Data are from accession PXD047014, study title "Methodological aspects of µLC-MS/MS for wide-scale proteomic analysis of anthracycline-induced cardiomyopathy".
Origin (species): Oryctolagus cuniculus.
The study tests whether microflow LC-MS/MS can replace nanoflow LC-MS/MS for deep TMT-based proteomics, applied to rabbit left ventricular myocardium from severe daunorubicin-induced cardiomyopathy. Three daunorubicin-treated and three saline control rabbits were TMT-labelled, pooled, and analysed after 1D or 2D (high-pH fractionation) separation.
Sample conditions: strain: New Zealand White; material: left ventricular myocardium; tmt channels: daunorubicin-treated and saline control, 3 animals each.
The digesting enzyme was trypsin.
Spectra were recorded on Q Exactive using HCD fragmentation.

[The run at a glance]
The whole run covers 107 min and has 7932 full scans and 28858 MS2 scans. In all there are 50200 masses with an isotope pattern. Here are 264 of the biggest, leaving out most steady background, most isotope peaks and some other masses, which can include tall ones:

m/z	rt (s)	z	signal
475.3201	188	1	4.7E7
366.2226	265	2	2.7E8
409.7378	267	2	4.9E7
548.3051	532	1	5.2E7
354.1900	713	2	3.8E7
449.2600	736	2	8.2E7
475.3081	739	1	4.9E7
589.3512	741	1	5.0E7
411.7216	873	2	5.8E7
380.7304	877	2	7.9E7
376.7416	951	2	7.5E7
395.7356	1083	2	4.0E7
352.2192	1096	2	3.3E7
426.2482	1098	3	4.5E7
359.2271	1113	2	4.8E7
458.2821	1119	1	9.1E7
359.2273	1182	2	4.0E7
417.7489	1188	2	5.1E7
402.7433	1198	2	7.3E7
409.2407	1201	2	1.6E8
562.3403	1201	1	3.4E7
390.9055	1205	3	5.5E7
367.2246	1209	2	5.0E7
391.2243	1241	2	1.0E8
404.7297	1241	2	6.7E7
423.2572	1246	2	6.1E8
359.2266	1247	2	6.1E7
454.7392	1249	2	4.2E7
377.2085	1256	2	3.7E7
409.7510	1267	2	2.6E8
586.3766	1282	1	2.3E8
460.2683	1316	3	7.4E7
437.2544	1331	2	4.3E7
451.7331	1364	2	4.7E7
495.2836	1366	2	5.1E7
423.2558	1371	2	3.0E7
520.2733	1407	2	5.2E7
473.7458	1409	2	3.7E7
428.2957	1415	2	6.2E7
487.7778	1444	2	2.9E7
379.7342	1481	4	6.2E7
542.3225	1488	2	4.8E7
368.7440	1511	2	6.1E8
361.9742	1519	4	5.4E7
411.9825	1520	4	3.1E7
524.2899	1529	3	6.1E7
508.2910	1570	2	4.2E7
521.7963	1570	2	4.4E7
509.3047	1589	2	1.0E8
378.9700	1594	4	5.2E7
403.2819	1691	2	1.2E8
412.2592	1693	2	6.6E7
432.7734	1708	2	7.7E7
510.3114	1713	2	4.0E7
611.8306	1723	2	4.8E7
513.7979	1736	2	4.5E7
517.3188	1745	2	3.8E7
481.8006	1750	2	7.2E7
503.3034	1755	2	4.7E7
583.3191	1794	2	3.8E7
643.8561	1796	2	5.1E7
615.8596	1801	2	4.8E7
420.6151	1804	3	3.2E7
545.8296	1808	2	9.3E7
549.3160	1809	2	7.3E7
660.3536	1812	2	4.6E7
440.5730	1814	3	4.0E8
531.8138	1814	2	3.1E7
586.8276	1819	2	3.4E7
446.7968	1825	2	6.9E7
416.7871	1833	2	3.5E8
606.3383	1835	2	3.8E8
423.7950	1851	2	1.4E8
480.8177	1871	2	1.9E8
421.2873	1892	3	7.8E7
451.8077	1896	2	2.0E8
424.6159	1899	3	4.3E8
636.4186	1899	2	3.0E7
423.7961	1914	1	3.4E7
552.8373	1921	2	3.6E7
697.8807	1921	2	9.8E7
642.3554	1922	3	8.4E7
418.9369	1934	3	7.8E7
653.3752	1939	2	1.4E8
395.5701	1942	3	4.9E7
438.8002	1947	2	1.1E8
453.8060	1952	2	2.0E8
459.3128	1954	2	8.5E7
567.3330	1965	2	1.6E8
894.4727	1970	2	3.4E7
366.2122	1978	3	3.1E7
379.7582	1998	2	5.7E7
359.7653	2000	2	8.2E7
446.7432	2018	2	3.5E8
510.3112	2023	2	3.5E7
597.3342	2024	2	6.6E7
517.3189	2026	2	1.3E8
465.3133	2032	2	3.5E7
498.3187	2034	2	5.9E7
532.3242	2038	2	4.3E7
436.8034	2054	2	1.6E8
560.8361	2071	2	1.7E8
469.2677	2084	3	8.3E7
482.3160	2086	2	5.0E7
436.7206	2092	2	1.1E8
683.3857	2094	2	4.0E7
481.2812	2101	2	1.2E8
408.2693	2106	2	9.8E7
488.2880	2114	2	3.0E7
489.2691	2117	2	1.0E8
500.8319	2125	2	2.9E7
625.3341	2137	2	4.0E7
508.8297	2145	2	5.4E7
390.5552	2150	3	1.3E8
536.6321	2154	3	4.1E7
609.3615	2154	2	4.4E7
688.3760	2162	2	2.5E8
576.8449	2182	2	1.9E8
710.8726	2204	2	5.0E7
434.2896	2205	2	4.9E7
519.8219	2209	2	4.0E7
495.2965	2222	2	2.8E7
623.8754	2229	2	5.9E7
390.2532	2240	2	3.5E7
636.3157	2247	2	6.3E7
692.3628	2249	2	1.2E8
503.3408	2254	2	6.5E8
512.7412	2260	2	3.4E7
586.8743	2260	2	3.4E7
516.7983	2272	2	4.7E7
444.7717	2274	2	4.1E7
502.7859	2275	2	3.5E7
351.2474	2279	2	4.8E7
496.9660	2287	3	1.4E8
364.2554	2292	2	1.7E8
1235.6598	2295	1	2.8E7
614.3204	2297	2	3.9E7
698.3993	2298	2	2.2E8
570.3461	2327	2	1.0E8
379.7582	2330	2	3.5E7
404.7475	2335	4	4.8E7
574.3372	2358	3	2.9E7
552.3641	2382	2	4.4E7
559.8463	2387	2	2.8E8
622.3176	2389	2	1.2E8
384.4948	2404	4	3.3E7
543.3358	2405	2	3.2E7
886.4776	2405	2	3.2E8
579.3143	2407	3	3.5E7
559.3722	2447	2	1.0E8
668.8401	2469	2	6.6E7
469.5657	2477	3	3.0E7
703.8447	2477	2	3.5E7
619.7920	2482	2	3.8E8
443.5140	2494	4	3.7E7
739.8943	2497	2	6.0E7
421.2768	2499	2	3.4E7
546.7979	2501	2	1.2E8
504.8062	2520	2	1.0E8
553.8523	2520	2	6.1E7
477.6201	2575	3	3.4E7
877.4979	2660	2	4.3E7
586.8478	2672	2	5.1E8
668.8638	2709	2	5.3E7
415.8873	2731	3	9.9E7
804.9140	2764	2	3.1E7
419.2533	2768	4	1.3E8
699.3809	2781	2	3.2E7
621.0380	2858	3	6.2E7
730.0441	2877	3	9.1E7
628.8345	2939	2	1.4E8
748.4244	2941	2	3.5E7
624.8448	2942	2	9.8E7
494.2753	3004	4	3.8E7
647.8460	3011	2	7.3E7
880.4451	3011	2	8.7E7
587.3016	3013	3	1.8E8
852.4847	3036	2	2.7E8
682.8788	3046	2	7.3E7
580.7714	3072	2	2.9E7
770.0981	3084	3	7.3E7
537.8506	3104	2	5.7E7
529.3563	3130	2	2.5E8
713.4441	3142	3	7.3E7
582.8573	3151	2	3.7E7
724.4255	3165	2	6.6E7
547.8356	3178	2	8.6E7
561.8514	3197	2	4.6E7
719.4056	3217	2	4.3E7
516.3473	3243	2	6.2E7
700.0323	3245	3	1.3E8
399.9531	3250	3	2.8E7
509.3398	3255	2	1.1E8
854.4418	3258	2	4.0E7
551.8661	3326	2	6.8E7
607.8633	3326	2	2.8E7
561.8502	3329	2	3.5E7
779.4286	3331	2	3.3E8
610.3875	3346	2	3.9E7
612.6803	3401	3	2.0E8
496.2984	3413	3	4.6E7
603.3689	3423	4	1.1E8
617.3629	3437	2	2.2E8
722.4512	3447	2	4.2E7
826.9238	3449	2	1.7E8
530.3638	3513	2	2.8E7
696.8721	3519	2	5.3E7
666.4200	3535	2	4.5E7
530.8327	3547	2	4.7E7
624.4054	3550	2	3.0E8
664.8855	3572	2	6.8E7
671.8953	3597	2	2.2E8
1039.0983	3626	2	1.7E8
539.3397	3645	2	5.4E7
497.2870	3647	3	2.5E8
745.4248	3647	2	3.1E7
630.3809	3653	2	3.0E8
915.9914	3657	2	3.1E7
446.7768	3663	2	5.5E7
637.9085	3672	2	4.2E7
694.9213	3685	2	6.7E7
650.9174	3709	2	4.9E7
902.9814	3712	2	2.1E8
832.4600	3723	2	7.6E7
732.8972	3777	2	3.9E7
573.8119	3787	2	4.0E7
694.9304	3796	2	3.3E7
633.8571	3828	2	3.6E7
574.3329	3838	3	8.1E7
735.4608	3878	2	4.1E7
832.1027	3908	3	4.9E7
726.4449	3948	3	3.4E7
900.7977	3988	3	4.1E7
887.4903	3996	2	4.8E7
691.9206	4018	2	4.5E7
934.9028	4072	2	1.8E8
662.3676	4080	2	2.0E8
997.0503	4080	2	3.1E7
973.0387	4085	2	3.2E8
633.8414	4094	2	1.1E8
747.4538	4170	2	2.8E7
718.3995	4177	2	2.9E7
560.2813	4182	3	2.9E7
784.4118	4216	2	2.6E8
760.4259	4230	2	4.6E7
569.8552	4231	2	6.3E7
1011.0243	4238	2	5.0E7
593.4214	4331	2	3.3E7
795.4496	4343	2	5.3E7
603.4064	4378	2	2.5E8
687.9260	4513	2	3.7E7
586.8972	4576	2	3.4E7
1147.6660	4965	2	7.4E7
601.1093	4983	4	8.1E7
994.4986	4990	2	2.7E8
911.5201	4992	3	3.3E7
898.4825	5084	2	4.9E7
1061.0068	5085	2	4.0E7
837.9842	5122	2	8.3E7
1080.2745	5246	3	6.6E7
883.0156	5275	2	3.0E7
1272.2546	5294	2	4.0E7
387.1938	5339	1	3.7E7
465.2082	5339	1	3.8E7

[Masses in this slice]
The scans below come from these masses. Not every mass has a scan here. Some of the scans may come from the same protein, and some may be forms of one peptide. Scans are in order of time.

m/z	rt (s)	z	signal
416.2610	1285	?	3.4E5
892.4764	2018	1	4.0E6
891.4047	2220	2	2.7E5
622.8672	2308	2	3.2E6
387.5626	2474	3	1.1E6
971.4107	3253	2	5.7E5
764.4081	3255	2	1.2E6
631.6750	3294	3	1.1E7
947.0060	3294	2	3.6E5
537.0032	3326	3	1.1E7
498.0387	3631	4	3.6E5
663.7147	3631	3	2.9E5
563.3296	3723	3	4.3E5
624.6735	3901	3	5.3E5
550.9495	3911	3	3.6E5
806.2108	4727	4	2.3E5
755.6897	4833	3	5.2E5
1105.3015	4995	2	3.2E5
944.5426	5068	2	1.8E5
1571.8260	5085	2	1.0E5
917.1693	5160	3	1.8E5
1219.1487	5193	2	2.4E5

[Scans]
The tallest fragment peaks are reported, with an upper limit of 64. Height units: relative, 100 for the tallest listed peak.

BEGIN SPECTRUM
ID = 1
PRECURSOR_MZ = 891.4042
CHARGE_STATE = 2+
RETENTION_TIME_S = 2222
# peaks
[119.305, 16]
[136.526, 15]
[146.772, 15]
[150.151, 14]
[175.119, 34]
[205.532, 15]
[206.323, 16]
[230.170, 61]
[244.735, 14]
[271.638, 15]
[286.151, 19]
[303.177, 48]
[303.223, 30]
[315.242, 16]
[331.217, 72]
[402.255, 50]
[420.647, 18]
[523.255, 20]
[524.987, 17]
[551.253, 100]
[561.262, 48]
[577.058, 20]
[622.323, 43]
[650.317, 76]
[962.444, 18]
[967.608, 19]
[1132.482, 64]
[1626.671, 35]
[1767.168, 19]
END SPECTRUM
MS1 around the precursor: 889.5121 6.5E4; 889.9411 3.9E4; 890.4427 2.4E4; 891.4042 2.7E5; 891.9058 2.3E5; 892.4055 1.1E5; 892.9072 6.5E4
Ion assignments:
y1 +R: 175.119
y2 +Q: 303.177
y4 +EE: 561.262
y10: 1132.482
b1 +[+229.1629]-T: 331.217
b2 +A: 402.255
b3 +C[+45.9877]: 551.253
b4 +V: 650.317
y2-NH3: 286.151
a1: 303.223
a3: 523.255
a4: 622.323
tag ion: 230.170
Leading candidate: [+229.1629]-TAC[+45.9877]VPSQGSDEEQR
Match confidence: very strong
Source protein: Septin (SEPTIN10, G1SR49)

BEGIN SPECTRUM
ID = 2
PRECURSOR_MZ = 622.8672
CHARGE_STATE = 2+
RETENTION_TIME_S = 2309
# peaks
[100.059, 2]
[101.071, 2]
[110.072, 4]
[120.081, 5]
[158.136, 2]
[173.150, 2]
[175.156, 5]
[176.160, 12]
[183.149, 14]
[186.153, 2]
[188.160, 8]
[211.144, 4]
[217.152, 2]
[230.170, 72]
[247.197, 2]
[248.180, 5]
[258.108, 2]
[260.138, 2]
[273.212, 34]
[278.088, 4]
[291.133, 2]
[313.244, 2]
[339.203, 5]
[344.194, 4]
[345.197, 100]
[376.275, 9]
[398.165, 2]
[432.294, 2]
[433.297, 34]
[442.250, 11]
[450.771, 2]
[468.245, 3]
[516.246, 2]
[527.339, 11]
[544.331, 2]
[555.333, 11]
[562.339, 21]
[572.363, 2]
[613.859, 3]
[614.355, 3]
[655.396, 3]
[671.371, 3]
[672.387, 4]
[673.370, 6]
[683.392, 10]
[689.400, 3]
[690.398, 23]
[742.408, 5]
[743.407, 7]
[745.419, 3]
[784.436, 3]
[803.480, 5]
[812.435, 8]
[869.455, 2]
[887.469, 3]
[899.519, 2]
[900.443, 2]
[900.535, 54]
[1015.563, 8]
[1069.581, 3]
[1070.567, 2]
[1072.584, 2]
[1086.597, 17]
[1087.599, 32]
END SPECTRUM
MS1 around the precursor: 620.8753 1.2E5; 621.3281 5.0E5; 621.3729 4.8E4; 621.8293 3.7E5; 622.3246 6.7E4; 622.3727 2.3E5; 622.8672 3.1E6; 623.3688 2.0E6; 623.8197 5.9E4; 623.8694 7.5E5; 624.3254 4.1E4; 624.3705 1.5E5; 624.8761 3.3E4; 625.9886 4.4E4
Ion assignments:
y1 +K[+229.1629]: 376.275
y2 +G: 433.297
y3 +E: 562.339
y4 +Q: 690.398
y5 +I: 803.480
y6 +P: 900.535
y6²⁺: 450.771
b1 +[+229.1629]-D: 345.197
b2 +P: 442.250
b3 +I: 555.333
b4 +Q: 683.392
b5 +E: 812.435
b6 +G: 869.455
y3-H2O: 544.331
y4-H2O: 672.387
y4-NH3: 673.370
a3: 527.339
a4: 655.396
a5: 784.436
parent-H2O²⁺: 613.859
parent-NH3²⁺: 614.355
int. PI-CO: 183.149
int. PI: 211.144
int. QE: 258.108
int. PIQ: 339.203
int. PIQE: 468.245
Q immonium: 101.071
tag ion: 230.170
Leading candidate: [+229.1629]-DPIQEGK[+229.1629]
Match confidence: very strong
Source protein: Uncharacterized protein (A0A5F9D681)

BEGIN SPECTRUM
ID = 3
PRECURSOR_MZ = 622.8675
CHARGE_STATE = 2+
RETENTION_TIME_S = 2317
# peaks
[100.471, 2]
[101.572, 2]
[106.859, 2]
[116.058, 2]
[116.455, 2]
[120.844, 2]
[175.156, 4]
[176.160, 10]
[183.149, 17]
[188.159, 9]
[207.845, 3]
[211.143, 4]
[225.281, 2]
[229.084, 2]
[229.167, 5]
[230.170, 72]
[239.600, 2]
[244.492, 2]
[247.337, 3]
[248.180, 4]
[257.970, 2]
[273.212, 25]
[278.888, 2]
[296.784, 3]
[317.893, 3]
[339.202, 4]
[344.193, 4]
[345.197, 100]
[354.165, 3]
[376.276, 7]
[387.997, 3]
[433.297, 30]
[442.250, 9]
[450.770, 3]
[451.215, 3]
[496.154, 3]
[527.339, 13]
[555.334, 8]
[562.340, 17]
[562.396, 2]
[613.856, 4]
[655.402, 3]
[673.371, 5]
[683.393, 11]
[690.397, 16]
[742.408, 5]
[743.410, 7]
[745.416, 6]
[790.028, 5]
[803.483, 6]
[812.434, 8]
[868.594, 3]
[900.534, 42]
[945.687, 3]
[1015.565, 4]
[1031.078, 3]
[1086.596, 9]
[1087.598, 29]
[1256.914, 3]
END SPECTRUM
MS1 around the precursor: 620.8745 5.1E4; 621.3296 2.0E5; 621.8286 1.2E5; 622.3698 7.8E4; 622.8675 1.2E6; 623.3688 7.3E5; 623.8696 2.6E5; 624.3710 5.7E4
Same precursor as scan 2 and at about the same time. Shared peaks include that scan's b5, y1, y2, y3, y4, y5, y6 and y6²⁺.
Ion assignments:
y1 +K[+229.1629]: 376.276
y2 +G: 433.297
y3 +E: 562.340
y4 +Q: 690.397
y5 +I: 803.483
y6 +P: 900.534
y6²⁺: 450.770
b1 +[+229.1629]-D: 345.197
b2 +P: 442.250
b3 +I: 555.334
b4 +Q: 683.393
b5 +E: 812.434
y4-NH3: 673.371
a3: 527.339
a4: 655.402
parent-H2O²⁺: 613.856
int. PI-CO: 183.149
int. PI: 211.143
int. PIQ: 339.202
tag ion: 230.170
Leading candidate: [+229.1629]-DPIQEGK[+229.1629]
Match confidence: very strong
Source protein: Uncharacterized protein (A0A5F9D681)

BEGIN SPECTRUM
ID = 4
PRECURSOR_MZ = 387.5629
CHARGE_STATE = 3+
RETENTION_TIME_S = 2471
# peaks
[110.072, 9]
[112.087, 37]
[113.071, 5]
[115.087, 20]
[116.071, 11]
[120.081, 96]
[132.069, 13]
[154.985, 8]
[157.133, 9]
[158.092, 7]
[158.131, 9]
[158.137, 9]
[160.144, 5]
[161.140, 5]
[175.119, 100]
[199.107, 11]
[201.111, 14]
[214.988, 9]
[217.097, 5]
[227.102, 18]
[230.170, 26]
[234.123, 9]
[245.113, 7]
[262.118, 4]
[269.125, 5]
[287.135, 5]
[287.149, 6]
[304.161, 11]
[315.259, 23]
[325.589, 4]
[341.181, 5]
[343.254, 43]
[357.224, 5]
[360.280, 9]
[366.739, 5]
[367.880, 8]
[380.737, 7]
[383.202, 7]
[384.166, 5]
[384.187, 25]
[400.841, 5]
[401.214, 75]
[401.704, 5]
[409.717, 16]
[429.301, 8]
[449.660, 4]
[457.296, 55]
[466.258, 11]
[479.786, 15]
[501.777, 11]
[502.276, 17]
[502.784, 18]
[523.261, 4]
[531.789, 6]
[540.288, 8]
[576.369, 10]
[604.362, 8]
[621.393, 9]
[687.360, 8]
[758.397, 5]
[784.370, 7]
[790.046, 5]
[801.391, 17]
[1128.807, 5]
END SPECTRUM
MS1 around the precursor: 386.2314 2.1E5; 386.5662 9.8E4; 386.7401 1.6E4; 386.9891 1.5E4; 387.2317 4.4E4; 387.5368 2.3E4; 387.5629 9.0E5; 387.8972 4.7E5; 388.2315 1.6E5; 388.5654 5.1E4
Ion assignments:
y1 +R: 175.119
y2 +E: 304.161
y3 +P: 401.214
y3²⁺: 201.111
y6²⁺ +NFR: 409.717
b1 +[+229.1629]-L: 343.254
b2 +N: 457.296
b3 +F: 604.362
b4²⁺ +R: 380.737
y1-NH3: 158.092
y2-NH3: 287.135
y3-H2O: 383.202
y3-NH3: 384.187
y4-NH3: 540.288
y5-NH3: 687.360
y6-NH3: 801.391
a1: 315.259
a2: 429.301
a3: 576.369
int. PE-CO: 199.107
int. PE: 227.102
int. NF-CO: 234.123
int. NF: 262.118
R-NH3 immonium: 112.087
F immonium: 120.081
tag ion: 230.170
Leading candidate: [+229.1629]-LNFRPER
Match confidence: strong
Source protein: FAST kinase domain-containing protein 4 (TBRG4, A0A5F9D4I1)

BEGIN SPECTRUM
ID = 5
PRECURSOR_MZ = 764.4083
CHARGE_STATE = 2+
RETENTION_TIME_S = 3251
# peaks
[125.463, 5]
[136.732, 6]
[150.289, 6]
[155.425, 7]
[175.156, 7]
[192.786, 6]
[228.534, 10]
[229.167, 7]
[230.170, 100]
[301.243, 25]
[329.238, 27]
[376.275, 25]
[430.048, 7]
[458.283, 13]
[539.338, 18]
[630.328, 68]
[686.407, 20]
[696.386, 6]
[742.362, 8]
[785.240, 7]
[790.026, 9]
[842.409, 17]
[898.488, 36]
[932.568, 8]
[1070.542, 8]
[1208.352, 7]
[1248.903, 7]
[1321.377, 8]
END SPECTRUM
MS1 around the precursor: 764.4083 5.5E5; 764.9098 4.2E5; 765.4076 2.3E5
Ion assignments:
y1 +K[+229.1629]: 376.275
y2 +Y: 539.338
y3 +F: 686.407
y5 +PD: 898.488
y7 +GD: 1070.542
b1 +[+229.1629]-V: 329.238
b2 +E: 458.283
b4 +GD: 630.328
b6 +PD: 842.409
a1: 301.243
tag ion: 230.170
Leading candidate: [+229.1629]-VEGDPDFYK[+229.1629]
Match confidence: very strong
Source protein: Spondin-1 (SPON1, G1T155)

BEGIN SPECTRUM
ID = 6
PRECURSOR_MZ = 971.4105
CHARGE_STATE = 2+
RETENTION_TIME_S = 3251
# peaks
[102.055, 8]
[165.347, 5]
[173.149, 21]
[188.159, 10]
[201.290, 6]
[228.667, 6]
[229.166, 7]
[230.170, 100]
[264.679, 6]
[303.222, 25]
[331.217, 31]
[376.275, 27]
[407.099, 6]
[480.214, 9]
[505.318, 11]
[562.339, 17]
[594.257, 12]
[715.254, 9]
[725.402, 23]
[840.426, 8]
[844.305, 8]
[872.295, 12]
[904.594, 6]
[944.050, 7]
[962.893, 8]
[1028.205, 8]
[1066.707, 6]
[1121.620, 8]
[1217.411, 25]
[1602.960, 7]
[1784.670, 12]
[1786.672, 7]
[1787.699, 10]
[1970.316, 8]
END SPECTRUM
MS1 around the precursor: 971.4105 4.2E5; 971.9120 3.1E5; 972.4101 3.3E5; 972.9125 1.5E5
Ion assignments:
y1 +K[+229.1629]: 376.275
y2 +E: 505.318
y3 +G: 562.339
y4 +Y: 725.402
y5 +D: 840.426
b1 +[+229.1629]-T: 331.217
b2 +C[+45.9877]: 480.214
b3 +N: 594.257
b5 +C[+45.9877]E: 872.295
b8 +TED: 1217.411
a1: 303.222
a5: 844.305
parent-NH3²⁺: 962.893
E immonium: 102.055
tag ion: 230.170
Leading candidate: [+229.1629]-TC[+45.9877]NC[+45.9877]ETEDYGEK[+229.1629]
Match confidence: very strong
Source protein: Heterogeneous nuclear ribonucleoprotein U (HNRNPU, A0A5F9DF84)

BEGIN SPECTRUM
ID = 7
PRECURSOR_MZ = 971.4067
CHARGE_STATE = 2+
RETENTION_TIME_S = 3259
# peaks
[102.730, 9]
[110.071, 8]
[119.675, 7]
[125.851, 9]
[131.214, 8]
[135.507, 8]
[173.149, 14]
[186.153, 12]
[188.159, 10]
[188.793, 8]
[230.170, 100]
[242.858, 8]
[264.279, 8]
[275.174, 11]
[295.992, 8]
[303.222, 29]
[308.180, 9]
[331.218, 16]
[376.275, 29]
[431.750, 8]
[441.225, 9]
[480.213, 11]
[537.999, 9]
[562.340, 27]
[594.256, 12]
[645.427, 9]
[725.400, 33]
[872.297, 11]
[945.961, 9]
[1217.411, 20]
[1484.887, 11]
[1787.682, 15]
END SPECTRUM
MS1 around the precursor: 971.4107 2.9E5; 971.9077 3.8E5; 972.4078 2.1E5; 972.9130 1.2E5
Same precursor as scan 6 and at about the same time. Shared peaks include that scan's b1, b2, b3, b5, b8, y1, y3 and y4.
Ion assignments:
y1 +K[+229.1629]: 376.275
y3 +GE: 562.340
y4 +Y: 725.400
b1 +[+229.1629]-T: 331.218
b2 +C[+45.9877]: 480.213
b3 +N: 594.256
b5 +C[+45.9877]E: 872.297
b8 +TED: 1217.411
a1: 303.222
tag ion: 230.170
Leading candidate: [+229.1629]-TC[+45.9877]NC[+45.9877]ETEDYGEK[+229.1629]
Match confidence: very strong
Source protein: Heterogeneous nuclear ribonucleoprotein U (HNRNPU, A0A5F9DF84)

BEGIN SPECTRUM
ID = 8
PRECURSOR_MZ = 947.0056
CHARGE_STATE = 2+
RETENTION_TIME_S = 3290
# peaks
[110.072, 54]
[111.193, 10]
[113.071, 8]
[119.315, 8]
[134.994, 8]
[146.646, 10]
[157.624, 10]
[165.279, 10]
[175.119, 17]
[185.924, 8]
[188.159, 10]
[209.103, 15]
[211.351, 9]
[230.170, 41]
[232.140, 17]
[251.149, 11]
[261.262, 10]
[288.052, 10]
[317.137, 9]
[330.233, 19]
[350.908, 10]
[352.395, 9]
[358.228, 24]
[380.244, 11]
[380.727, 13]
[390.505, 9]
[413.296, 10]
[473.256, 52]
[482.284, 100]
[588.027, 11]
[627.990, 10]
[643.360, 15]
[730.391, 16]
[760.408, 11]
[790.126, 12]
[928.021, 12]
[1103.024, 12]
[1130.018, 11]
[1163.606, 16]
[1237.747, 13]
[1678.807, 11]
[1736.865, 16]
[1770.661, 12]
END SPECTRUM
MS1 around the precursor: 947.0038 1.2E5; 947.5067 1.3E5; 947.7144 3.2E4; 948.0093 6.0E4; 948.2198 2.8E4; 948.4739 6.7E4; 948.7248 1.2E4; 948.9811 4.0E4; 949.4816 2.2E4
Ion assignments:
y1 +R: 175.119
y2 +G: 232.140
y4 +HL: 482.284
y11: 1163.606
b1 +[+229.1629]-Q: 358.228
b2 +D: 473.256
b4 +LG: 643.360
b5 +S: 730.391
a1: 330.233
int. HL: 251.149
H immonium: 110.072
tag ion: 230.170
Leading candidate: [+229.1629]-QDLGSPEGIAVDHLGR
Match confidence: strong
Source protein: Uncharacterized protein (A0A5F9D681)

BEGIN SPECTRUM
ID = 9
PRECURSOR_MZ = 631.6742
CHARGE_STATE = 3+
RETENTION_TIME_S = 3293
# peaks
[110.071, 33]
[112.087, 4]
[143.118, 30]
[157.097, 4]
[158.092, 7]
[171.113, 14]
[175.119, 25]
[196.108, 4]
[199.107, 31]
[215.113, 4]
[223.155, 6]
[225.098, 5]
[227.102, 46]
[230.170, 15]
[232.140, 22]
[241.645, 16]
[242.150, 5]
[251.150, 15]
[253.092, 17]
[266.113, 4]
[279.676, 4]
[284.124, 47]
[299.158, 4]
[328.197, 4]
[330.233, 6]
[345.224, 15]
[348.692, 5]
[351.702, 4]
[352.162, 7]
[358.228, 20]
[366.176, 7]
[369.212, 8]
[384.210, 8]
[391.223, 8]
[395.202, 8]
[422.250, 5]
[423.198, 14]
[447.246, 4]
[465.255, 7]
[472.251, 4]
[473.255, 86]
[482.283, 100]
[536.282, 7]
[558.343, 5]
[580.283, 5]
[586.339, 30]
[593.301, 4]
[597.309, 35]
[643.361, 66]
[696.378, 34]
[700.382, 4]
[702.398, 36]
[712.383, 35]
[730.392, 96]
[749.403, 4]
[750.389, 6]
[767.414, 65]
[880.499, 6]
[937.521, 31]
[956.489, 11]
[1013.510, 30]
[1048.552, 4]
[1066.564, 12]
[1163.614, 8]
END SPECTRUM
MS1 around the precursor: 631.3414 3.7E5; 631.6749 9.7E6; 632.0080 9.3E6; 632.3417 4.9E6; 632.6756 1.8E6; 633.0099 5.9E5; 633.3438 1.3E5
Same neutral mass as scan 8, in a different charge state and at about the same time. Recurring here: that scan's b1, b2, b4, b5, y1, y2, y4 and y11.
Ion assignments:
y1 +R: 175.119
y2 +G: 232.140
y3 +L: 345.224
y4 +H: 482.283
y4²⁺: 241.645
y5 +D: 597.309
y5²⁺: 299.158
y6 +V: 696.378
y6²⁺: 348.692
y7 +A: 767.414
y7²⁺: 384.210
y8 +I: 880.499
y9 +G: 937.521
y10 +E: 1066.564
y11 +P: 1163.614
b1 +[+229.1629]-Q: 358.228
b2 +D: 473.255
b3 +L: 586.339
b4 +G: 643.361
b5 +S: 730.392
b7 +PE: 956.489
b8 +G: 1013.510
y1-NH3: 158.092
y2-NH3: 215.113
y3-NH3: 328.197
y4-NH3: 465.255
y5-NH3: 580.283
y7-H2O: 749.403
y7-NH3: 750.389
y10-H2O: 1048.552
b5-H2O: 712.383
a1: 330.233
a3: 558.343
a5: 702.398
int. LG-CO: 143.118
int. LG: 171.113
int. PE-CO: 199.107
int. HL-CO: 223.155
int. DH-CO: 225.098
int. PE: 227.102
int. GIA: 242.150
int. HL: 251.150
int. DH: 253.092
int. PEG-H2O: 266.113
int. PEG: 284.124
int. VDH: 352.162
int. DHL: 366.176
int. AVDH: 423.198
H immonium: 110.071
R-NH3 immonium: 112.087
tag ion: 230.170
Leading candidate: [+229.1629]-QDLGSPEGIAVDHLGR
Match confidence: very strong
Source protein: Uncharacterized protein (A0A5F9D681)

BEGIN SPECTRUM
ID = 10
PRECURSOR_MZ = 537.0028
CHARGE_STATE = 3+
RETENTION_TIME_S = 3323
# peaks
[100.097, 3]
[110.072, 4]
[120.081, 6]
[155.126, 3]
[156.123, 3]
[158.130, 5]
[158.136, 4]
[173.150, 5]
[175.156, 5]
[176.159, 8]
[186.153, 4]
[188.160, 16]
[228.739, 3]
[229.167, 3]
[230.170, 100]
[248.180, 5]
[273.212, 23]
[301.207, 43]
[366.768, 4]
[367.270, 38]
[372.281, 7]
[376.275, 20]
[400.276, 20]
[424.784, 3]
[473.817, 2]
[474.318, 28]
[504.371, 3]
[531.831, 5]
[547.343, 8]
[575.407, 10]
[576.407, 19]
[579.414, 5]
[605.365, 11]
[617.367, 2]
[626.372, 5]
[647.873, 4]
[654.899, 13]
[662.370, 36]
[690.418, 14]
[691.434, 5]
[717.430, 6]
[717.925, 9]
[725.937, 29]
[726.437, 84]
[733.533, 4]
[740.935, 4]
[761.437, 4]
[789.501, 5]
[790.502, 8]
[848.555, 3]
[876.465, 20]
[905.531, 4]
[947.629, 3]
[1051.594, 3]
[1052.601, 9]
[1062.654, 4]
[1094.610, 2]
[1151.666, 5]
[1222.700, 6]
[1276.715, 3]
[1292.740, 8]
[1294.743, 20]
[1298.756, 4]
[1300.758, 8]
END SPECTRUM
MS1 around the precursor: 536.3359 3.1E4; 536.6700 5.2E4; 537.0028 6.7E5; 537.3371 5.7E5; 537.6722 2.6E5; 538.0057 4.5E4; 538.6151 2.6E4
Ion assignments:
y1 +K[+229.1629]: 376.275
y2 +K[+229.1629]: 733.533
y2²⁺: 367.270
y3 +D: 848.555
y3²⁺: 424.784
y4 +V: 947.629
y4²⁺: 474.318
y5 +D: 1062.654
y5²⁺: 531.831
y6²⁺ +F: 605.365
y7²⁺ +V: 654.899
b1 +[+229.1629]-A: 301.207
b2 +V: 400.276
b3 +F: 547.343
b4 +D: 662.370
b5 +V: 761.437
b6 +D: 876.465
b7²⁺ +K[+229.1629]: 617.367
a1: 273.212
a2: 372.281
F immonium: 120.081
tag ion: 230.170
Leading candidate: [+229.1629]-AVFDVDK[+229.1629]K[+229.1629]
Match confidence: very strong
Source protein: Succinyl-CoA:3-ketoacid-coenzyme A transferase (OXCT1, A0A5F9D0E7)

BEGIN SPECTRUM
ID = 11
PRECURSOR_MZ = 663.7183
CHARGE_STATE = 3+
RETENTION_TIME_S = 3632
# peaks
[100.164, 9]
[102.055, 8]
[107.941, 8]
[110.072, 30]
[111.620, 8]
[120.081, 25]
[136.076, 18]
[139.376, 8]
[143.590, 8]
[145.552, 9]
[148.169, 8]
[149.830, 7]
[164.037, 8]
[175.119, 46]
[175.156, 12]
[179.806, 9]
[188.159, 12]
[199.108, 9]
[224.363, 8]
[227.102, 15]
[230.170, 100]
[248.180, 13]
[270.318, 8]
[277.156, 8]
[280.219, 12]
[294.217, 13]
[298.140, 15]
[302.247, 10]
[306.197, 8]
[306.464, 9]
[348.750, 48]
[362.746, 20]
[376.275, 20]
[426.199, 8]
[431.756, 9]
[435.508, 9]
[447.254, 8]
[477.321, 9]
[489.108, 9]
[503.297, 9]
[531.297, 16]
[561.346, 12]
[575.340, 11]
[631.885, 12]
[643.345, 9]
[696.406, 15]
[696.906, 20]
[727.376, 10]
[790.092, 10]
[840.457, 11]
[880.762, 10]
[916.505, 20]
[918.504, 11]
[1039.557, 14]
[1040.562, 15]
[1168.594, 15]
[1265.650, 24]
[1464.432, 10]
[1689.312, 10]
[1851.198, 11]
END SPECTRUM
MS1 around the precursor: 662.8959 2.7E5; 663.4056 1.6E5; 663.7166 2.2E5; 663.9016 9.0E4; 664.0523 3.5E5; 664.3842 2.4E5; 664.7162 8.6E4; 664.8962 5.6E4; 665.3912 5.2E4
Ion assignments:
y1 +R: 175.119
y5: 727.376
y6 +L: 840.457
y8 +AQ: 1039.557
y9 +E: 1168.594
y10 +P: 1265.650
b1²⁺ +[+229.1629]-K[+229.1629]: 294.217
b2²⁺ +H: 362.746
b6²⁺: 575.340
b7²⁺ +L: 631.885
b8²⁺ +E: 696.406
int. PEA: 298.140
int. PEAQ: 426.199
E immonium: 102.055
H immonium: 110.072
F immonium: 120.081
Y immonium: 136.076
tag ion: 230.170
b8²⁺ 13C: 696.906
y8 13C: 1040.562
Leading candidate: [+229.1629]-K[+229.1629]HPEAQLEYFLR
Match confidence: very strong
Source protein: AMP-dependent synthetase/ligase domain-containing protein (U3KP64)

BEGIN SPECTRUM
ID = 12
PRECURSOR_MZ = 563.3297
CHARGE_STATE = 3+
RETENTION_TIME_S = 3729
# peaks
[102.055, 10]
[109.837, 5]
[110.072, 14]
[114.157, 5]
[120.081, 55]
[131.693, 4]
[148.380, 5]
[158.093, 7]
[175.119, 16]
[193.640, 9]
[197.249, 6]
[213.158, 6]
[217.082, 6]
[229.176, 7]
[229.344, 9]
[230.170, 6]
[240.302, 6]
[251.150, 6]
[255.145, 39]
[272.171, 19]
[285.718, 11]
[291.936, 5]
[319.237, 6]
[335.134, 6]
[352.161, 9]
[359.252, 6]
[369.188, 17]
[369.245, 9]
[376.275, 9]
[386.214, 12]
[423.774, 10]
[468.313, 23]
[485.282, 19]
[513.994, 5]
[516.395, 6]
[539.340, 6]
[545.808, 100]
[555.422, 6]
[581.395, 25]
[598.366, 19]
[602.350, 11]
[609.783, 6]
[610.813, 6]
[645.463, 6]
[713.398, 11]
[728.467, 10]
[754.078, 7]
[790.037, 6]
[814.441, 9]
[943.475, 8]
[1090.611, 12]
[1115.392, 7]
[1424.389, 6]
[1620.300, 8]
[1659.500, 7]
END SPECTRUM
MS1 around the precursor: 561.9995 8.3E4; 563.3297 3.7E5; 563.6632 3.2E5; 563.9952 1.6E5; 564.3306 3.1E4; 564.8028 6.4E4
Ion assignments:
y1 +R: 175.119
y2 +P: 272.171
y3 +N: 386.214
y4 +V: 485.282
y5 +L: 598.366
y6 +D: 713.398
y7 +T: 814.441
y8 +E: 943.475
b1²⁺ +[+229.1629]-R: 193.640
b7: 1090.611
b7²⁺: 545.808
b8²⁺ +L: 602.350
y1-NH3: 158.093
y2-NH3: 255.145
y3-NH3: 369.188
b2-NH3: 468.313
b3-NH3: 581.395
b4-NH3: 728.467
int. VL: 213.158
int. TD: 217.082
E immonium: 102.055
F immonium: 120.081
tag ion: 230.170
Leading candidate: [+229.1629]-RVLFETDLVNPR
Match confidence: very strong
Source protein: Uncharacterized protein (A0A5F9D681)

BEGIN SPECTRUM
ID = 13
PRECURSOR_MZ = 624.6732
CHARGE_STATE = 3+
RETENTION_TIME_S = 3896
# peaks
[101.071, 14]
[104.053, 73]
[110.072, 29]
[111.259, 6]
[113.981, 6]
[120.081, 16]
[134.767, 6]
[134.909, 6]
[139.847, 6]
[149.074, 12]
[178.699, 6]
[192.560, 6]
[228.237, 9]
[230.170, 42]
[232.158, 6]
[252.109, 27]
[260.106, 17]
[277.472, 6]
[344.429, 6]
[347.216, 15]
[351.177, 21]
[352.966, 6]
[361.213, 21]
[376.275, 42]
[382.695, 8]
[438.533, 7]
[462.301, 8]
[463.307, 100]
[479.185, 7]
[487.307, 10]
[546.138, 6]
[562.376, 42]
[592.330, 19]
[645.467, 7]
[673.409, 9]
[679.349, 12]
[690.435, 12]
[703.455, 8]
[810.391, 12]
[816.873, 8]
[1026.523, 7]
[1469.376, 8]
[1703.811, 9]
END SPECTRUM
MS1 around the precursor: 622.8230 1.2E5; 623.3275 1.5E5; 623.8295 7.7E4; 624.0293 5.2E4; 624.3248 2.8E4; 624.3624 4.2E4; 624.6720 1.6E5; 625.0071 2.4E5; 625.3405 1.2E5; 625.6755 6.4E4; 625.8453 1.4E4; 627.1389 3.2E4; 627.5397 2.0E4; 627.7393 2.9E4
Ion assignments:
y1 +K[+229.1629]: 376.275
y2 +S: 463.307
y2²⁺: 232.158
y3 +V: 562.376
y4 +Q: 690.435
b3 +GGH: 252.109
b4 +V: 351.177
b7 +NLT: 679.349
b8 +M: 810.391
y4-NH3: 673.409
int. MQ: 260.106
Q immonium: 101.071
M immonium: 104.053
H immonium: 110.072
tag ion: 230.170
Leading candidate: GGHVNLTMLGAMQVSK[+229.1629]
Match confidence: very strong
Source protein: Succinyl-CoA:3-ketoacid-coenzyme A transferase (OXCT1, A0A5F9D0E7)

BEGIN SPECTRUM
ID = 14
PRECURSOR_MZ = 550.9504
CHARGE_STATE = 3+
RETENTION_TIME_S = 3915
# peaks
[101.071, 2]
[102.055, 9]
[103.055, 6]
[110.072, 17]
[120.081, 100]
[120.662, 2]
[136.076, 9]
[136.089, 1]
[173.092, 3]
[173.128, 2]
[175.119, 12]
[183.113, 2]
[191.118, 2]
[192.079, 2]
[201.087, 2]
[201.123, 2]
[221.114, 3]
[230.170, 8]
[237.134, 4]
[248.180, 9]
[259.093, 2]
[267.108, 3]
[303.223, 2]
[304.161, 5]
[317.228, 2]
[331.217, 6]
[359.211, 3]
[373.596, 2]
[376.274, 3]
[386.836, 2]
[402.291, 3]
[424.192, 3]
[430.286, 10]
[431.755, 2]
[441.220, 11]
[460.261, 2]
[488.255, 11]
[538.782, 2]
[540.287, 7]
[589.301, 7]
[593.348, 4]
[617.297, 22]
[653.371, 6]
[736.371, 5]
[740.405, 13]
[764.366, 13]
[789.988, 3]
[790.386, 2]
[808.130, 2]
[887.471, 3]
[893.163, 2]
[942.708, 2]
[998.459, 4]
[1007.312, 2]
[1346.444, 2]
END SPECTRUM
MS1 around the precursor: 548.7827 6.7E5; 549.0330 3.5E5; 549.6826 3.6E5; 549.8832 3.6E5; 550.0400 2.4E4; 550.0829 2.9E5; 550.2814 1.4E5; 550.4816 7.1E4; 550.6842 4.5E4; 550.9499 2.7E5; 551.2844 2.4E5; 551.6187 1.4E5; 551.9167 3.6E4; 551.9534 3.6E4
Ion assignments:
y1 +R: 175.119
y2 +E: 304.161
y3 +H: 441.220
y3²⁺: 221.114
y4 +V: 540.287
y5 +L: 653.371
y6 +S: 740.405
y7 +F: 887.471
b1 +[+229.1629]-E: 359.211
b2 +E: 488.255
b3 +E: 617.297
b4 +F: 764.366
b6 +FS: 998.459
y3-NH3: 424.192
a1: 331.217
a2: 460.261
a3: 589.301
a4: 736.371
int. SL-CO: 173.128
int. SL-H2O: 183.113
int. SL: 201.123
int. VH: 237.134
int. EE: 259.093
int. HE: 267.108
E immonium: 102.055
H immonium: 110.072
F immonium: 120.081
tag ion: 230.170
Leading candidate: [+229.1629]-EEEFFSLVHER
Match confidence: very strong
Source protein: FAST kinase domain-containing protein 4 (TBRG4, A0A5F9D4I1)

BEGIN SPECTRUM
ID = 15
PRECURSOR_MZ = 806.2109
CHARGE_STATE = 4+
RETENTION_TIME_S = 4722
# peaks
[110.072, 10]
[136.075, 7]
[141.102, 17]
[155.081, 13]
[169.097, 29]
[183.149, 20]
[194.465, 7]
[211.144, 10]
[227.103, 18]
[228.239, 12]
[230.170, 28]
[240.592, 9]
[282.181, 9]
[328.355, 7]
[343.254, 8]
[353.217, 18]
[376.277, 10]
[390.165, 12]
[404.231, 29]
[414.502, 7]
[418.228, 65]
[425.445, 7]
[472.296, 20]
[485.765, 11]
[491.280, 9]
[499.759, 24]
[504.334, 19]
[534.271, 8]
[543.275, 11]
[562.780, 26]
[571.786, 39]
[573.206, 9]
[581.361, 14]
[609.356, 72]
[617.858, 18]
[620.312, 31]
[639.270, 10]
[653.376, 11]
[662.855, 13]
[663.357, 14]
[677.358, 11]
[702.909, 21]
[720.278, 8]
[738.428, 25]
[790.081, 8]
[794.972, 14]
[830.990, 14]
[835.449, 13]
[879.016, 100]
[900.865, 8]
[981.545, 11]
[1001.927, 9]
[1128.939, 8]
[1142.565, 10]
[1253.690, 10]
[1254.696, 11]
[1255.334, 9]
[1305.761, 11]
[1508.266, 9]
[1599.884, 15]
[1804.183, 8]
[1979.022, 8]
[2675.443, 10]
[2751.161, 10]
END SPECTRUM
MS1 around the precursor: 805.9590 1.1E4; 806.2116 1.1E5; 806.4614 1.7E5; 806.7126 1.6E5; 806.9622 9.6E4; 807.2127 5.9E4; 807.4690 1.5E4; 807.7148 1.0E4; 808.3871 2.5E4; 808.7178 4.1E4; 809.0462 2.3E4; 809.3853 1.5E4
Ion assignments:
y1 +K[+229.1629]: 376.277
y2 +Q: 504.334
y7²⁺: 491.280
y9²⁺ +PR: 617.858
y10²⁺ +A: 653.376
y11²⁺ +V: 702.909
y12²⁺ +A: 738.428
y13²⁺ +L: 794.972
y15²⁺ +PA: 879.016
b1 +[+229.1629]-L: 343.254
b2 +E: 472.296
b3 +H: 609.356
b5 +PE: 835.449
b5²⁺: 418.228
b6²⁺ +Y: 499.759
b7²⁺ +S: 543.275
b8 +G: 1142.565
b8²⁺: 571.786
b9²⁺ +P: 620.312
b7-H2O²⁺: 534.271
b8-H2O²⁺: 562.780
a3: 581.361
int. PA-CO: 141.102
int. GP: 155.081
int. PA: 169.097
int. PL-CO: 183.149
int. PL: 211.144
int. PE: 227.103
int. LPA: 282.181
int. PALA: 353.217
int. PEY: 390.165
H immonium: 110.072
Y immonium: 136.075
tag ion: 230.170
Leading candidate: [+229.1629]-LEHPEYSGPLLPALAVAPRPPAPDQK[+229.1629]
Match confidence: very strong
Source protein: FAST kinase domain-containing protein 4 (TBRG4, A0A5F9D4I1)

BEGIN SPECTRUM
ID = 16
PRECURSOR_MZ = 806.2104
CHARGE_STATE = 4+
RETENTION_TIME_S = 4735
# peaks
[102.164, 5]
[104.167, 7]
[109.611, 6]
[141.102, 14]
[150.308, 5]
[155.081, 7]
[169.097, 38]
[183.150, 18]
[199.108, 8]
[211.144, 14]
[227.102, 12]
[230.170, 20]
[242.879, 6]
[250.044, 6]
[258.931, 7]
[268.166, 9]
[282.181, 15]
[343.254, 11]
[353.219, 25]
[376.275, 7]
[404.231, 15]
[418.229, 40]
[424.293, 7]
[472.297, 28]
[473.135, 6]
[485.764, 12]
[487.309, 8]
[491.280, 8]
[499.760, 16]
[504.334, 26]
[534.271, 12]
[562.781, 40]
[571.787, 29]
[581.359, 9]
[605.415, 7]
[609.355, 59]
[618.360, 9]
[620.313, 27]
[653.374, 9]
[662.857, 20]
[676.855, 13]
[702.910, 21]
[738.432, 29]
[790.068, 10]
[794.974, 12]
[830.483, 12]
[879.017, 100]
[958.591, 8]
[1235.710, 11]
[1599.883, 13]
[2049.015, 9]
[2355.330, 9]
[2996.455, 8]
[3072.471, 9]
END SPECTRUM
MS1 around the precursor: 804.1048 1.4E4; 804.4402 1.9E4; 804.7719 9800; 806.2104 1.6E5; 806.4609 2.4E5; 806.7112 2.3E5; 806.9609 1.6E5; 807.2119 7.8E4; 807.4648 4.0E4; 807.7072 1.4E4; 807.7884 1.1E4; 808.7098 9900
The same precursor as scan 15 and at about the same time. Shared peaks include scan 15's y1, y2, y7²⁺, y10²⁺, y11²⁺, y12²⁺, y13²⁺ and y15²⁺.
Ion assignments:
y1 +K[+229.1629]: 376.275
y2 +Q: 504.334
y7²⁺: 491.280
y10²⁺ +APR: 653.374
y11²⁺ +V: 702.910
y12²⁺ +A: 738.432
y13²⁺ +L: 794.974
y14²⁺ +A: 830.483
y15²⁺ +P: 879.017
b1 +[+229.1629]-L: 343.254
b2 +E: 472.297
b3 +H: 609.355
b5²⁺ +PE: 418.229
b6²⁺ +Y: 499.760
b8²⁺ +SG: 571.787
b9²⁺ +P: 620.313
b10²⁺ +L: 676.855
y2-NH3: 487.309
b7-H2O²⁺: 534.271
b8-H2O²⁺: 562.781
a3: 581.359
int. PA-CO: 141.102
int. GP: 155.081
int. PA: 169.097
int. PL-CO: 183.150
int. PE-CO: 199.108
int. PL: 211.144
int. PE: 227.102
int. GPL: 268.166
int. LPA: 282.181
int. PALA: 353.219
tag ion: 230.170
Leading candidate: [+229.1629]-LEHPEYSGPLLPALAVAPRPPAPDQK[+229.1629]
Match confidence: very strong
Source protein: FAST kinase domain-containing protein 4 (TBRG4, A0A5F9D4I1)

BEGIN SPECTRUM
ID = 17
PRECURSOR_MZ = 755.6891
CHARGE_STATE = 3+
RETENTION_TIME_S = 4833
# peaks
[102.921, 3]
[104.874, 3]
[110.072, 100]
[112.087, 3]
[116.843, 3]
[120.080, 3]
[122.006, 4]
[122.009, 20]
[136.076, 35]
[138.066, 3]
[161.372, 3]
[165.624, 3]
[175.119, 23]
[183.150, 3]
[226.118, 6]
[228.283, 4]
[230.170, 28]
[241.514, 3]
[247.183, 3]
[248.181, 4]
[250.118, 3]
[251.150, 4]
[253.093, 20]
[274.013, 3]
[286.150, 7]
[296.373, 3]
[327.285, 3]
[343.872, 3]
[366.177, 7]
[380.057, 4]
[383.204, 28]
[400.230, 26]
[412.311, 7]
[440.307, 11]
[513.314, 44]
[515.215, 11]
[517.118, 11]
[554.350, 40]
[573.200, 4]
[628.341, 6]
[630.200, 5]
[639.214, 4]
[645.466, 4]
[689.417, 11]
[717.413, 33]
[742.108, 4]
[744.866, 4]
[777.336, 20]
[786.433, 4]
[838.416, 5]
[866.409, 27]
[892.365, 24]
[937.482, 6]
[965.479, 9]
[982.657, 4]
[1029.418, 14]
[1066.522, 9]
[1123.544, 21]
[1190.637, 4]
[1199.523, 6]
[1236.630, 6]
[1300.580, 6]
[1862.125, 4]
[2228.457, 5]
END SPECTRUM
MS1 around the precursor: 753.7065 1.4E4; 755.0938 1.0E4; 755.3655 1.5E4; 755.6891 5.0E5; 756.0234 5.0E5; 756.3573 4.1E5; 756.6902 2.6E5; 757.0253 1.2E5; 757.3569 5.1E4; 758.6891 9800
Ion assignments:
y1 +R: 175.119
y3 +PQ: 400.230
y4 +I: 513.314
y5 +D: 628.341
y6 +C[+45.9877]: 777.336
y7 +D: 892.365
y8 +H: 1029.418
y8²⁺: 515.215
y10 +GL: 1199.523
y11 +T: 1300.580
b2 +[+229.1629]-PI: 440.307
b3 +N: 554.350
b4 +Y: 717.413
b5 +C[+45.9877]: 866.409
b6 +V: 965.479
b7 +T: 1066.522
b8 +G: 1123.544
b9 +L: 1236.630
b11²⁺ +HD: 744.866
y2-NH3: 286.150
y3-NH3: 383.204
a2: 412.311
a4: 689.417
a5: 838.416
a6: 937.482
int. PQ: 226.118
int. LH: 251.150
int. HD: 253.093
int. LHD: 366.177
int. DC[+45.9877]D: 380.057
int. HDC[+45.9877]D: 517.118
H immonium: 110.072
R-NH3 immonium: 112.087
Y immonium: 136.076
tag ion: 230.170
Leading candidate: [+229.1629]-PINYC[+45.9877]VTGLHDC[+45.9877]DIPQR
Match confidence: very strong
Source protein: Uncharacterized protein (A0A5F9D681)

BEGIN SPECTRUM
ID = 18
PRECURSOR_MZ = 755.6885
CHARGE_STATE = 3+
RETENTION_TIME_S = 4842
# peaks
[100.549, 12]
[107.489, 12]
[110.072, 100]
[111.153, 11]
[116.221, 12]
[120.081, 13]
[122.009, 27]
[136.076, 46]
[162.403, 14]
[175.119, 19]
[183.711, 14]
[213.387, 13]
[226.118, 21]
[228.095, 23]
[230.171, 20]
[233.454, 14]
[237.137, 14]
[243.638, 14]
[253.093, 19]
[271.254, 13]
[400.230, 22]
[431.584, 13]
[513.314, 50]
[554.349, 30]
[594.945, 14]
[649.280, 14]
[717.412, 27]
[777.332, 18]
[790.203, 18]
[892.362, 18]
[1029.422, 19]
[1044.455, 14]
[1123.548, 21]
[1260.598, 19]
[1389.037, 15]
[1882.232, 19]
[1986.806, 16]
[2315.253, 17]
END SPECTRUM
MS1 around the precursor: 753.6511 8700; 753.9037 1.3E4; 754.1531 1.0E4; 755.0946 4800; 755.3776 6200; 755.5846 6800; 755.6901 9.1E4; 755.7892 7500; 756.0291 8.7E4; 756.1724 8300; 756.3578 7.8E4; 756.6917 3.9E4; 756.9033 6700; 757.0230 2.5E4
Same precursor as scan 17 and at about the same time. The peaks in common include that scan's b4, b8, y1, y3, y4, y6, y7 and y8.
Ion assignments:
y1 +R: 175.119
y3 +PQ: 400.230
y4 +I: 513.314
y6 +C[+45.9877]D: 777.332
y7 +D: 892.362
y8 +H: 1029.422
b3 +[+229.1629]-PIN: 554.349
b4 +Y: 717.412
b8: 1123.548
int. PQ: 226.118
int. HD: 253.093
H immonium: 110.072
Y immonium: 136.076
tag ion: 230.171
Leading candidate: [+229.1629]-PINYC[+45.9877]VTGLHDC[+45.9877]DIPQR
Match confidence: very strong
Source protein: Uncharacterized protein (A0A5F9D681)

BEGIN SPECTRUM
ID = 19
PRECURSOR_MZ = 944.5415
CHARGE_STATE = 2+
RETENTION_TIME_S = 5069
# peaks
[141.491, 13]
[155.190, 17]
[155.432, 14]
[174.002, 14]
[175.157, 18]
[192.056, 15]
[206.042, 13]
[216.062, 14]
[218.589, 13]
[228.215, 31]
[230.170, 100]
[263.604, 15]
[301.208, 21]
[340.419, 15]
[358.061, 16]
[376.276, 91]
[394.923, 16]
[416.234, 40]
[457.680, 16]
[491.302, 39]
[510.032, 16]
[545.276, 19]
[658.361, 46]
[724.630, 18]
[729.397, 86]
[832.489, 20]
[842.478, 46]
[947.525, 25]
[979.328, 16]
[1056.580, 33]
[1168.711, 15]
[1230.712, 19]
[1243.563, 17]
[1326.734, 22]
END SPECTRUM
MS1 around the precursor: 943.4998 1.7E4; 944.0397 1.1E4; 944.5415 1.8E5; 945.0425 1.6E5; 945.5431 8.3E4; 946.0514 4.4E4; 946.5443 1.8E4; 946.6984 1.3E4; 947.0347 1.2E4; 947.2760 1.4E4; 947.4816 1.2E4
Ion assignments:
y1 +K[+229.1629]: 376.276
y2 +D: 491.302
y5 +VLE: 832.489
y6 +D: 947.525
y9 +ALV: 1230.712
b1 +[+229.1629]-A: 301.208
b2 +D: 416.234
b3 +E: 545.276
b4 +L: 658.361
b5 +A: 729.397
b6 +L: 842.478
b8 +VD: 1056.580
tag ion: 230.170
Leading candidate: [+229.1629]-ADELALVDVLEDK[+229.1629]
Match confidence: very strong
Source protein: L-lactate dehydrogenase (LDHB, A0A5F9DPL1)

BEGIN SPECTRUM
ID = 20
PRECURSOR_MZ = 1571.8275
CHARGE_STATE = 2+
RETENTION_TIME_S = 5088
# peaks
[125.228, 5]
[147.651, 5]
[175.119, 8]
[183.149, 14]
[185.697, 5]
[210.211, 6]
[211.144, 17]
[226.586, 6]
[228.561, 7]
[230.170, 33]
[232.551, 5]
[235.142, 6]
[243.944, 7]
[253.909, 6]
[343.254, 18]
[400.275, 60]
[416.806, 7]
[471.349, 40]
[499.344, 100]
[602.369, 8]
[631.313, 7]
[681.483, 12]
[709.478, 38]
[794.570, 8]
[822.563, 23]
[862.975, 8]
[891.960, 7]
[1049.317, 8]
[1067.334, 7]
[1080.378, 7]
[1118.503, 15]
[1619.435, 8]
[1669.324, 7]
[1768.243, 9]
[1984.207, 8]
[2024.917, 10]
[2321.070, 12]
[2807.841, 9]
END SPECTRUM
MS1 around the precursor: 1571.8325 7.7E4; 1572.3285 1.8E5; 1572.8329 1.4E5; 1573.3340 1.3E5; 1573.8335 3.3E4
Ion assignments:
y1 +R: 175.119
y5: 631.313
y10: 1118.503
y22: 2321.070
b1 +[+229.1629]-L: 343.254
b2 +G: 400.275
b3 +V: 499.344
b5 +PL: 709.478
b6 +L: 822.563
a3: 471.349
a5: 681.483
a6: 794.570
int. PL-CO: 183.149
int. PL: 211.144
tag ion: 230.170
Leading candidate: [+229.1629]-LGVPLLPLSPSVYTGTAEGTAEEQAQER
Match confidence: strong
Source protein: AMP-dependent synthetase/ligase domain-containing protein (U3KP64)

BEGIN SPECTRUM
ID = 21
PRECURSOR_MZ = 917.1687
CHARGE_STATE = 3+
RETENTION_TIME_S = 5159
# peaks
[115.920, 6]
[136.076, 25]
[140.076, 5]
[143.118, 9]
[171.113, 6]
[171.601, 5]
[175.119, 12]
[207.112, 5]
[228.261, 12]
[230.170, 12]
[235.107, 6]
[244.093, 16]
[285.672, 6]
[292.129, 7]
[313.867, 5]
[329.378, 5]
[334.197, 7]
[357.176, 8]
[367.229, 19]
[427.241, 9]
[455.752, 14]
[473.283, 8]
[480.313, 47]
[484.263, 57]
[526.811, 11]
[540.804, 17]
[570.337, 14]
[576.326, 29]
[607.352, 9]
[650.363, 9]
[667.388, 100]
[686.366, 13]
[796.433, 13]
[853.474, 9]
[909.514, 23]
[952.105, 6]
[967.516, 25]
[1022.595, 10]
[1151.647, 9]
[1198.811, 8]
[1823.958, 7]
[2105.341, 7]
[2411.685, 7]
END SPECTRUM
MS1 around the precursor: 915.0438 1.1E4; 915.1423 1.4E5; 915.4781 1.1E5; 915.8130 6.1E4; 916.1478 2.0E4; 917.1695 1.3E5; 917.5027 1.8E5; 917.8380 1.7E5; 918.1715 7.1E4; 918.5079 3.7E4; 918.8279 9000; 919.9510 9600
Ion assignments:
y1 +R: 175.119
y5: 473.283
y6 +P: 570.337
y6²⁺: 285.672
y7 +P: 667.388
y7²⁺: 334.197
y8 +E: 796.433
y9 +L: 909.514
y10 +L: 1022.595
b1 +[+229.1629]-H: 367.229
b2 +L: 480.313
b5 +PFE: 853.474
b5²⁺: 427.241
b6²⁺ +G: 455.752
b7 +G: 967.516
b7²⁺: 484.263
b8²⁺ +L: 540.804
b9 +A: 1151.647
b9²⁺: 576.326
b11²⁺ +YG: 686.366
y7-NH3: 650.363
b15-NH3: 1823.958
int. GL-CO: 143.118
int. GL: 171.113
int. AY-CO: 207.112
int. AY: 235.107
int. DQ: 244.093
int. AYG: 292.129
int. IDQ: 357.176
Y immonium: 136.076
tag ion: 230.170
Leading candidate: [+229.1629]-HLPFEGGLAYGIDQLLEPPGLGAR
Match confidence: very strong
Source protein: Stabilin 1 (STAB1, G1U985)

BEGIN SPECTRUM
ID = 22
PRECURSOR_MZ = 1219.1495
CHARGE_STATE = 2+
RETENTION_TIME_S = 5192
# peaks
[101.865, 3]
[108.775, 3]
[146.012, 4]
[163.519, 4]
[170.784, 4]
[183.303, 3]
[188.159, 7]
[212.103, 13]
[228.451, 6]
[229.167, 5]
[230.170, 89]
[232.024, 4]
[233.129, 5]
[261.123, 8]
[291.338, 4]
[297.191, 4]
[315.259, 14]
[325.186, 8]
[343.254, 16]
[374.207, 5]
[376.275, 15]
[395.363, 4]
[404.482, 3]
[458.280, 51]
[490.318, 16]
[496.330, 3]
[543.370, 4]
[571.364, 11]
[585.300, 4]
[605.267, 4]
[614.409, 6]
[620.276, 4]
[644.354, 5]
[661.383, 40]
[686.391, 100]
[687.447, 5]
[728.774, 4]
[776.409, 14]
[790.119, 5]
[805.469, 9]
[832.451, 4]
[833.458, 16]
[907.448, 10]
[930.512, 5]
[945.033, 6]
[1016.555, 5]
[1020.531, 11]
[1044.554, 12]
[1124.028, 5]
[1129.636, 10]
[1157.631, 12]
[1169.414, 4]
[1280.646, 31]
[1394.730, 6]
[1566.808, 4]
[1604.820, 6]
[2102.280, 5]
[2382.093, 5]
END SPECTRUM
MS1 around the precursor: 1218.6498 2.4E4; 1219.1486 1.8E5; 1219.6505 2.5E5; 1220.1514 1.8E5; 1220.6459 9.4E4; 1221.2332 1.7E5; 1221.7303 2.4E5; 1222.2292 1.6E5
Ion assignments:
y1 +K[+229.1629]: 376.275
y2 +N: 490.318
y4 +GN: 661.383
y5 +D: 776.409
y6 +M: 907.448
y7 +L: 1020.531
y9 +PY: 1280.646
y12 +PNL: 1604.820
b1 +[+229.1629]-L: 343.254
b2 +D: 458.280
b3 +L: 571.364
b4 +D: 686.391
b5 +F: 833.458
b6 +P: 930.512
b7 +N: 1044.554
b8 +L: 1157.631
y4-NH3: 644.354
a1: 315.259
a3: 543.370
a5: 805.469
a7: 1016.555
a8: 1129.636
int. PN: 212.103
int. PY-CO: 233.129
int. PY: 261.123
int. PNL: 325.186
int. LPY: 374.207
int. PNLPY: 585.300
int. PYLMD: 620.276
tag ion: 230.170
Leading candidate: [+229.1629]-LDLDFPNLPYLMDGNNK[+229.1629]
Match confidence: very strong
Source protein: Glutathione S-transferase (GSTM3, G1SXQ0)

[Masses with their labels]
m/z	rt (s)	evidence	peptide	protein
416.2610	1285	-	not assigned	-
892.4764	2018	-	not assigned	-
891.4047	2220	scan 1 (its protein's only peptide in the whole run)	[+229.1629]-TAC[+45.9877]VPSQGSDEEQR	SEPTIN10 (rests on one peptide)
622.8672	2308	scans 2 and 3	[+229.1629]-DPIQEGK[+229.1629]	Uncharacterized protein (A0A5F9D681)
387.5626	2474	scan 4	[+229.1629]-LNFRPER	TBRG4
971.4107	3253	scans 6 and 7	[+229.1629]-TC[+45.9877]NC[+45.9877]ETEDYGEK[+229.1629]	HNRNPU
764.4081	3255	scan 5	[+229.1629]-VEGDPDFYK[+229.1629]	SPON1
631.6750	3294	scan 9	[+229.1629]-QDLGSPEGIAVDHLGR	Uncharacterized protein (A0A5F9D681)
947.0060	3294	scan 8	[+229.1629]-QDLGSPEGIAVDHLGR	Uncharacterized protein (A0A5F9D681)
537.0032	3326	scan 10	[+229.1629]-AVFDVDK[+229.1629]K[+229.1629]	OXCT1
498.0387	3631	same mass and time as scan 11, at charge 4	[+229.1629]-K[+229.1629]HPEAQLEYFLR	AMP-dependent synthetase/ligase domain-containing protein (U3KP64)
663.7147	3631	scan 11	[+229.1629]-K[+229.1629]HPEAQLEYFLR	AMP-dependent synthetase/ligase domain-containing protein (U3KP64)
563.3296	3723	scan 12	[+229.1629]-RVLFETDLVNPR	Uncharacterized protein (A0A5F9D681)
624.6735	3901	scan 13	GGHVNLTMLGAMQVSK[+229.1629]	OXCT1
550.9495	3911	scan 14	[+229.1629]-EEEFFSLVHER	TBRG4
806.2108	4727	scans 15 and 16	[+229.1629]-LEHPEYSGPLLPALAVAPRPPAPDQK[+229.1629]	TBRG4
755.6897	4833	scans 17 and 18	[+229.1629]-PINYC[+45.9877]VTGLHDC[+45.9877]DIPQR	Uncharacterized protein (A0A5F9D681)
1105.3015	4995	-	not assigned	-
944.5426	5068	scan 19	[+229.1629]-ADELALVDVLEDK[+229.1629]	LDHB
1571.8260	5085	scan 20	[+229.1629]-LGVPLLPLSPSVYTGTAEGTAEEQAQER	AMP-dependent synthetase/ligase domain-containing protein (U3KP64)
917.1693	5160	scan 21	[+229.1629]-HLPFEGGLAYGIDQLLEPPGLGAR	STAB1
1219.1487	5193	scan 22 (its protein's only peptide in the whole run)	[+229.1629]-LDLDFPNLPYLMDGNNK[+229.1629]	GSTM3 (rests on one peptide)

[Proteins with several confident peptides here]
- Scans 2, 3, 8, 9, 12, 17 and 18: 4 peptides of Uncharacterized protein (A0A5F9D681). These scans cover residues 168-174, 511-527, 771-786 and 809-820 of its 1000 residues.
- Scans 4, 14, 15 and 16: 3 peptides of FAST kinase domain-containing protein 4 (TBRG4, A0A5F9D4I1). These scans cover residues 380-397 and 464-489 of its 675 residues.
- Scans 10 and 13: 2 peptides of Succinyl-CoA:3-ketoacid-coenzyme A transferase (OXCT1, A0A5F9D0E7). These scans cover residues 391-406 and 474-481 of its 520 residues.
- Scans 11 and 20: 2 peptides of AMP-dependent synthetase/ligase domain-containing protein (U3KP64). These scans cover residues 168-179 and 203-230 of its 269 residues.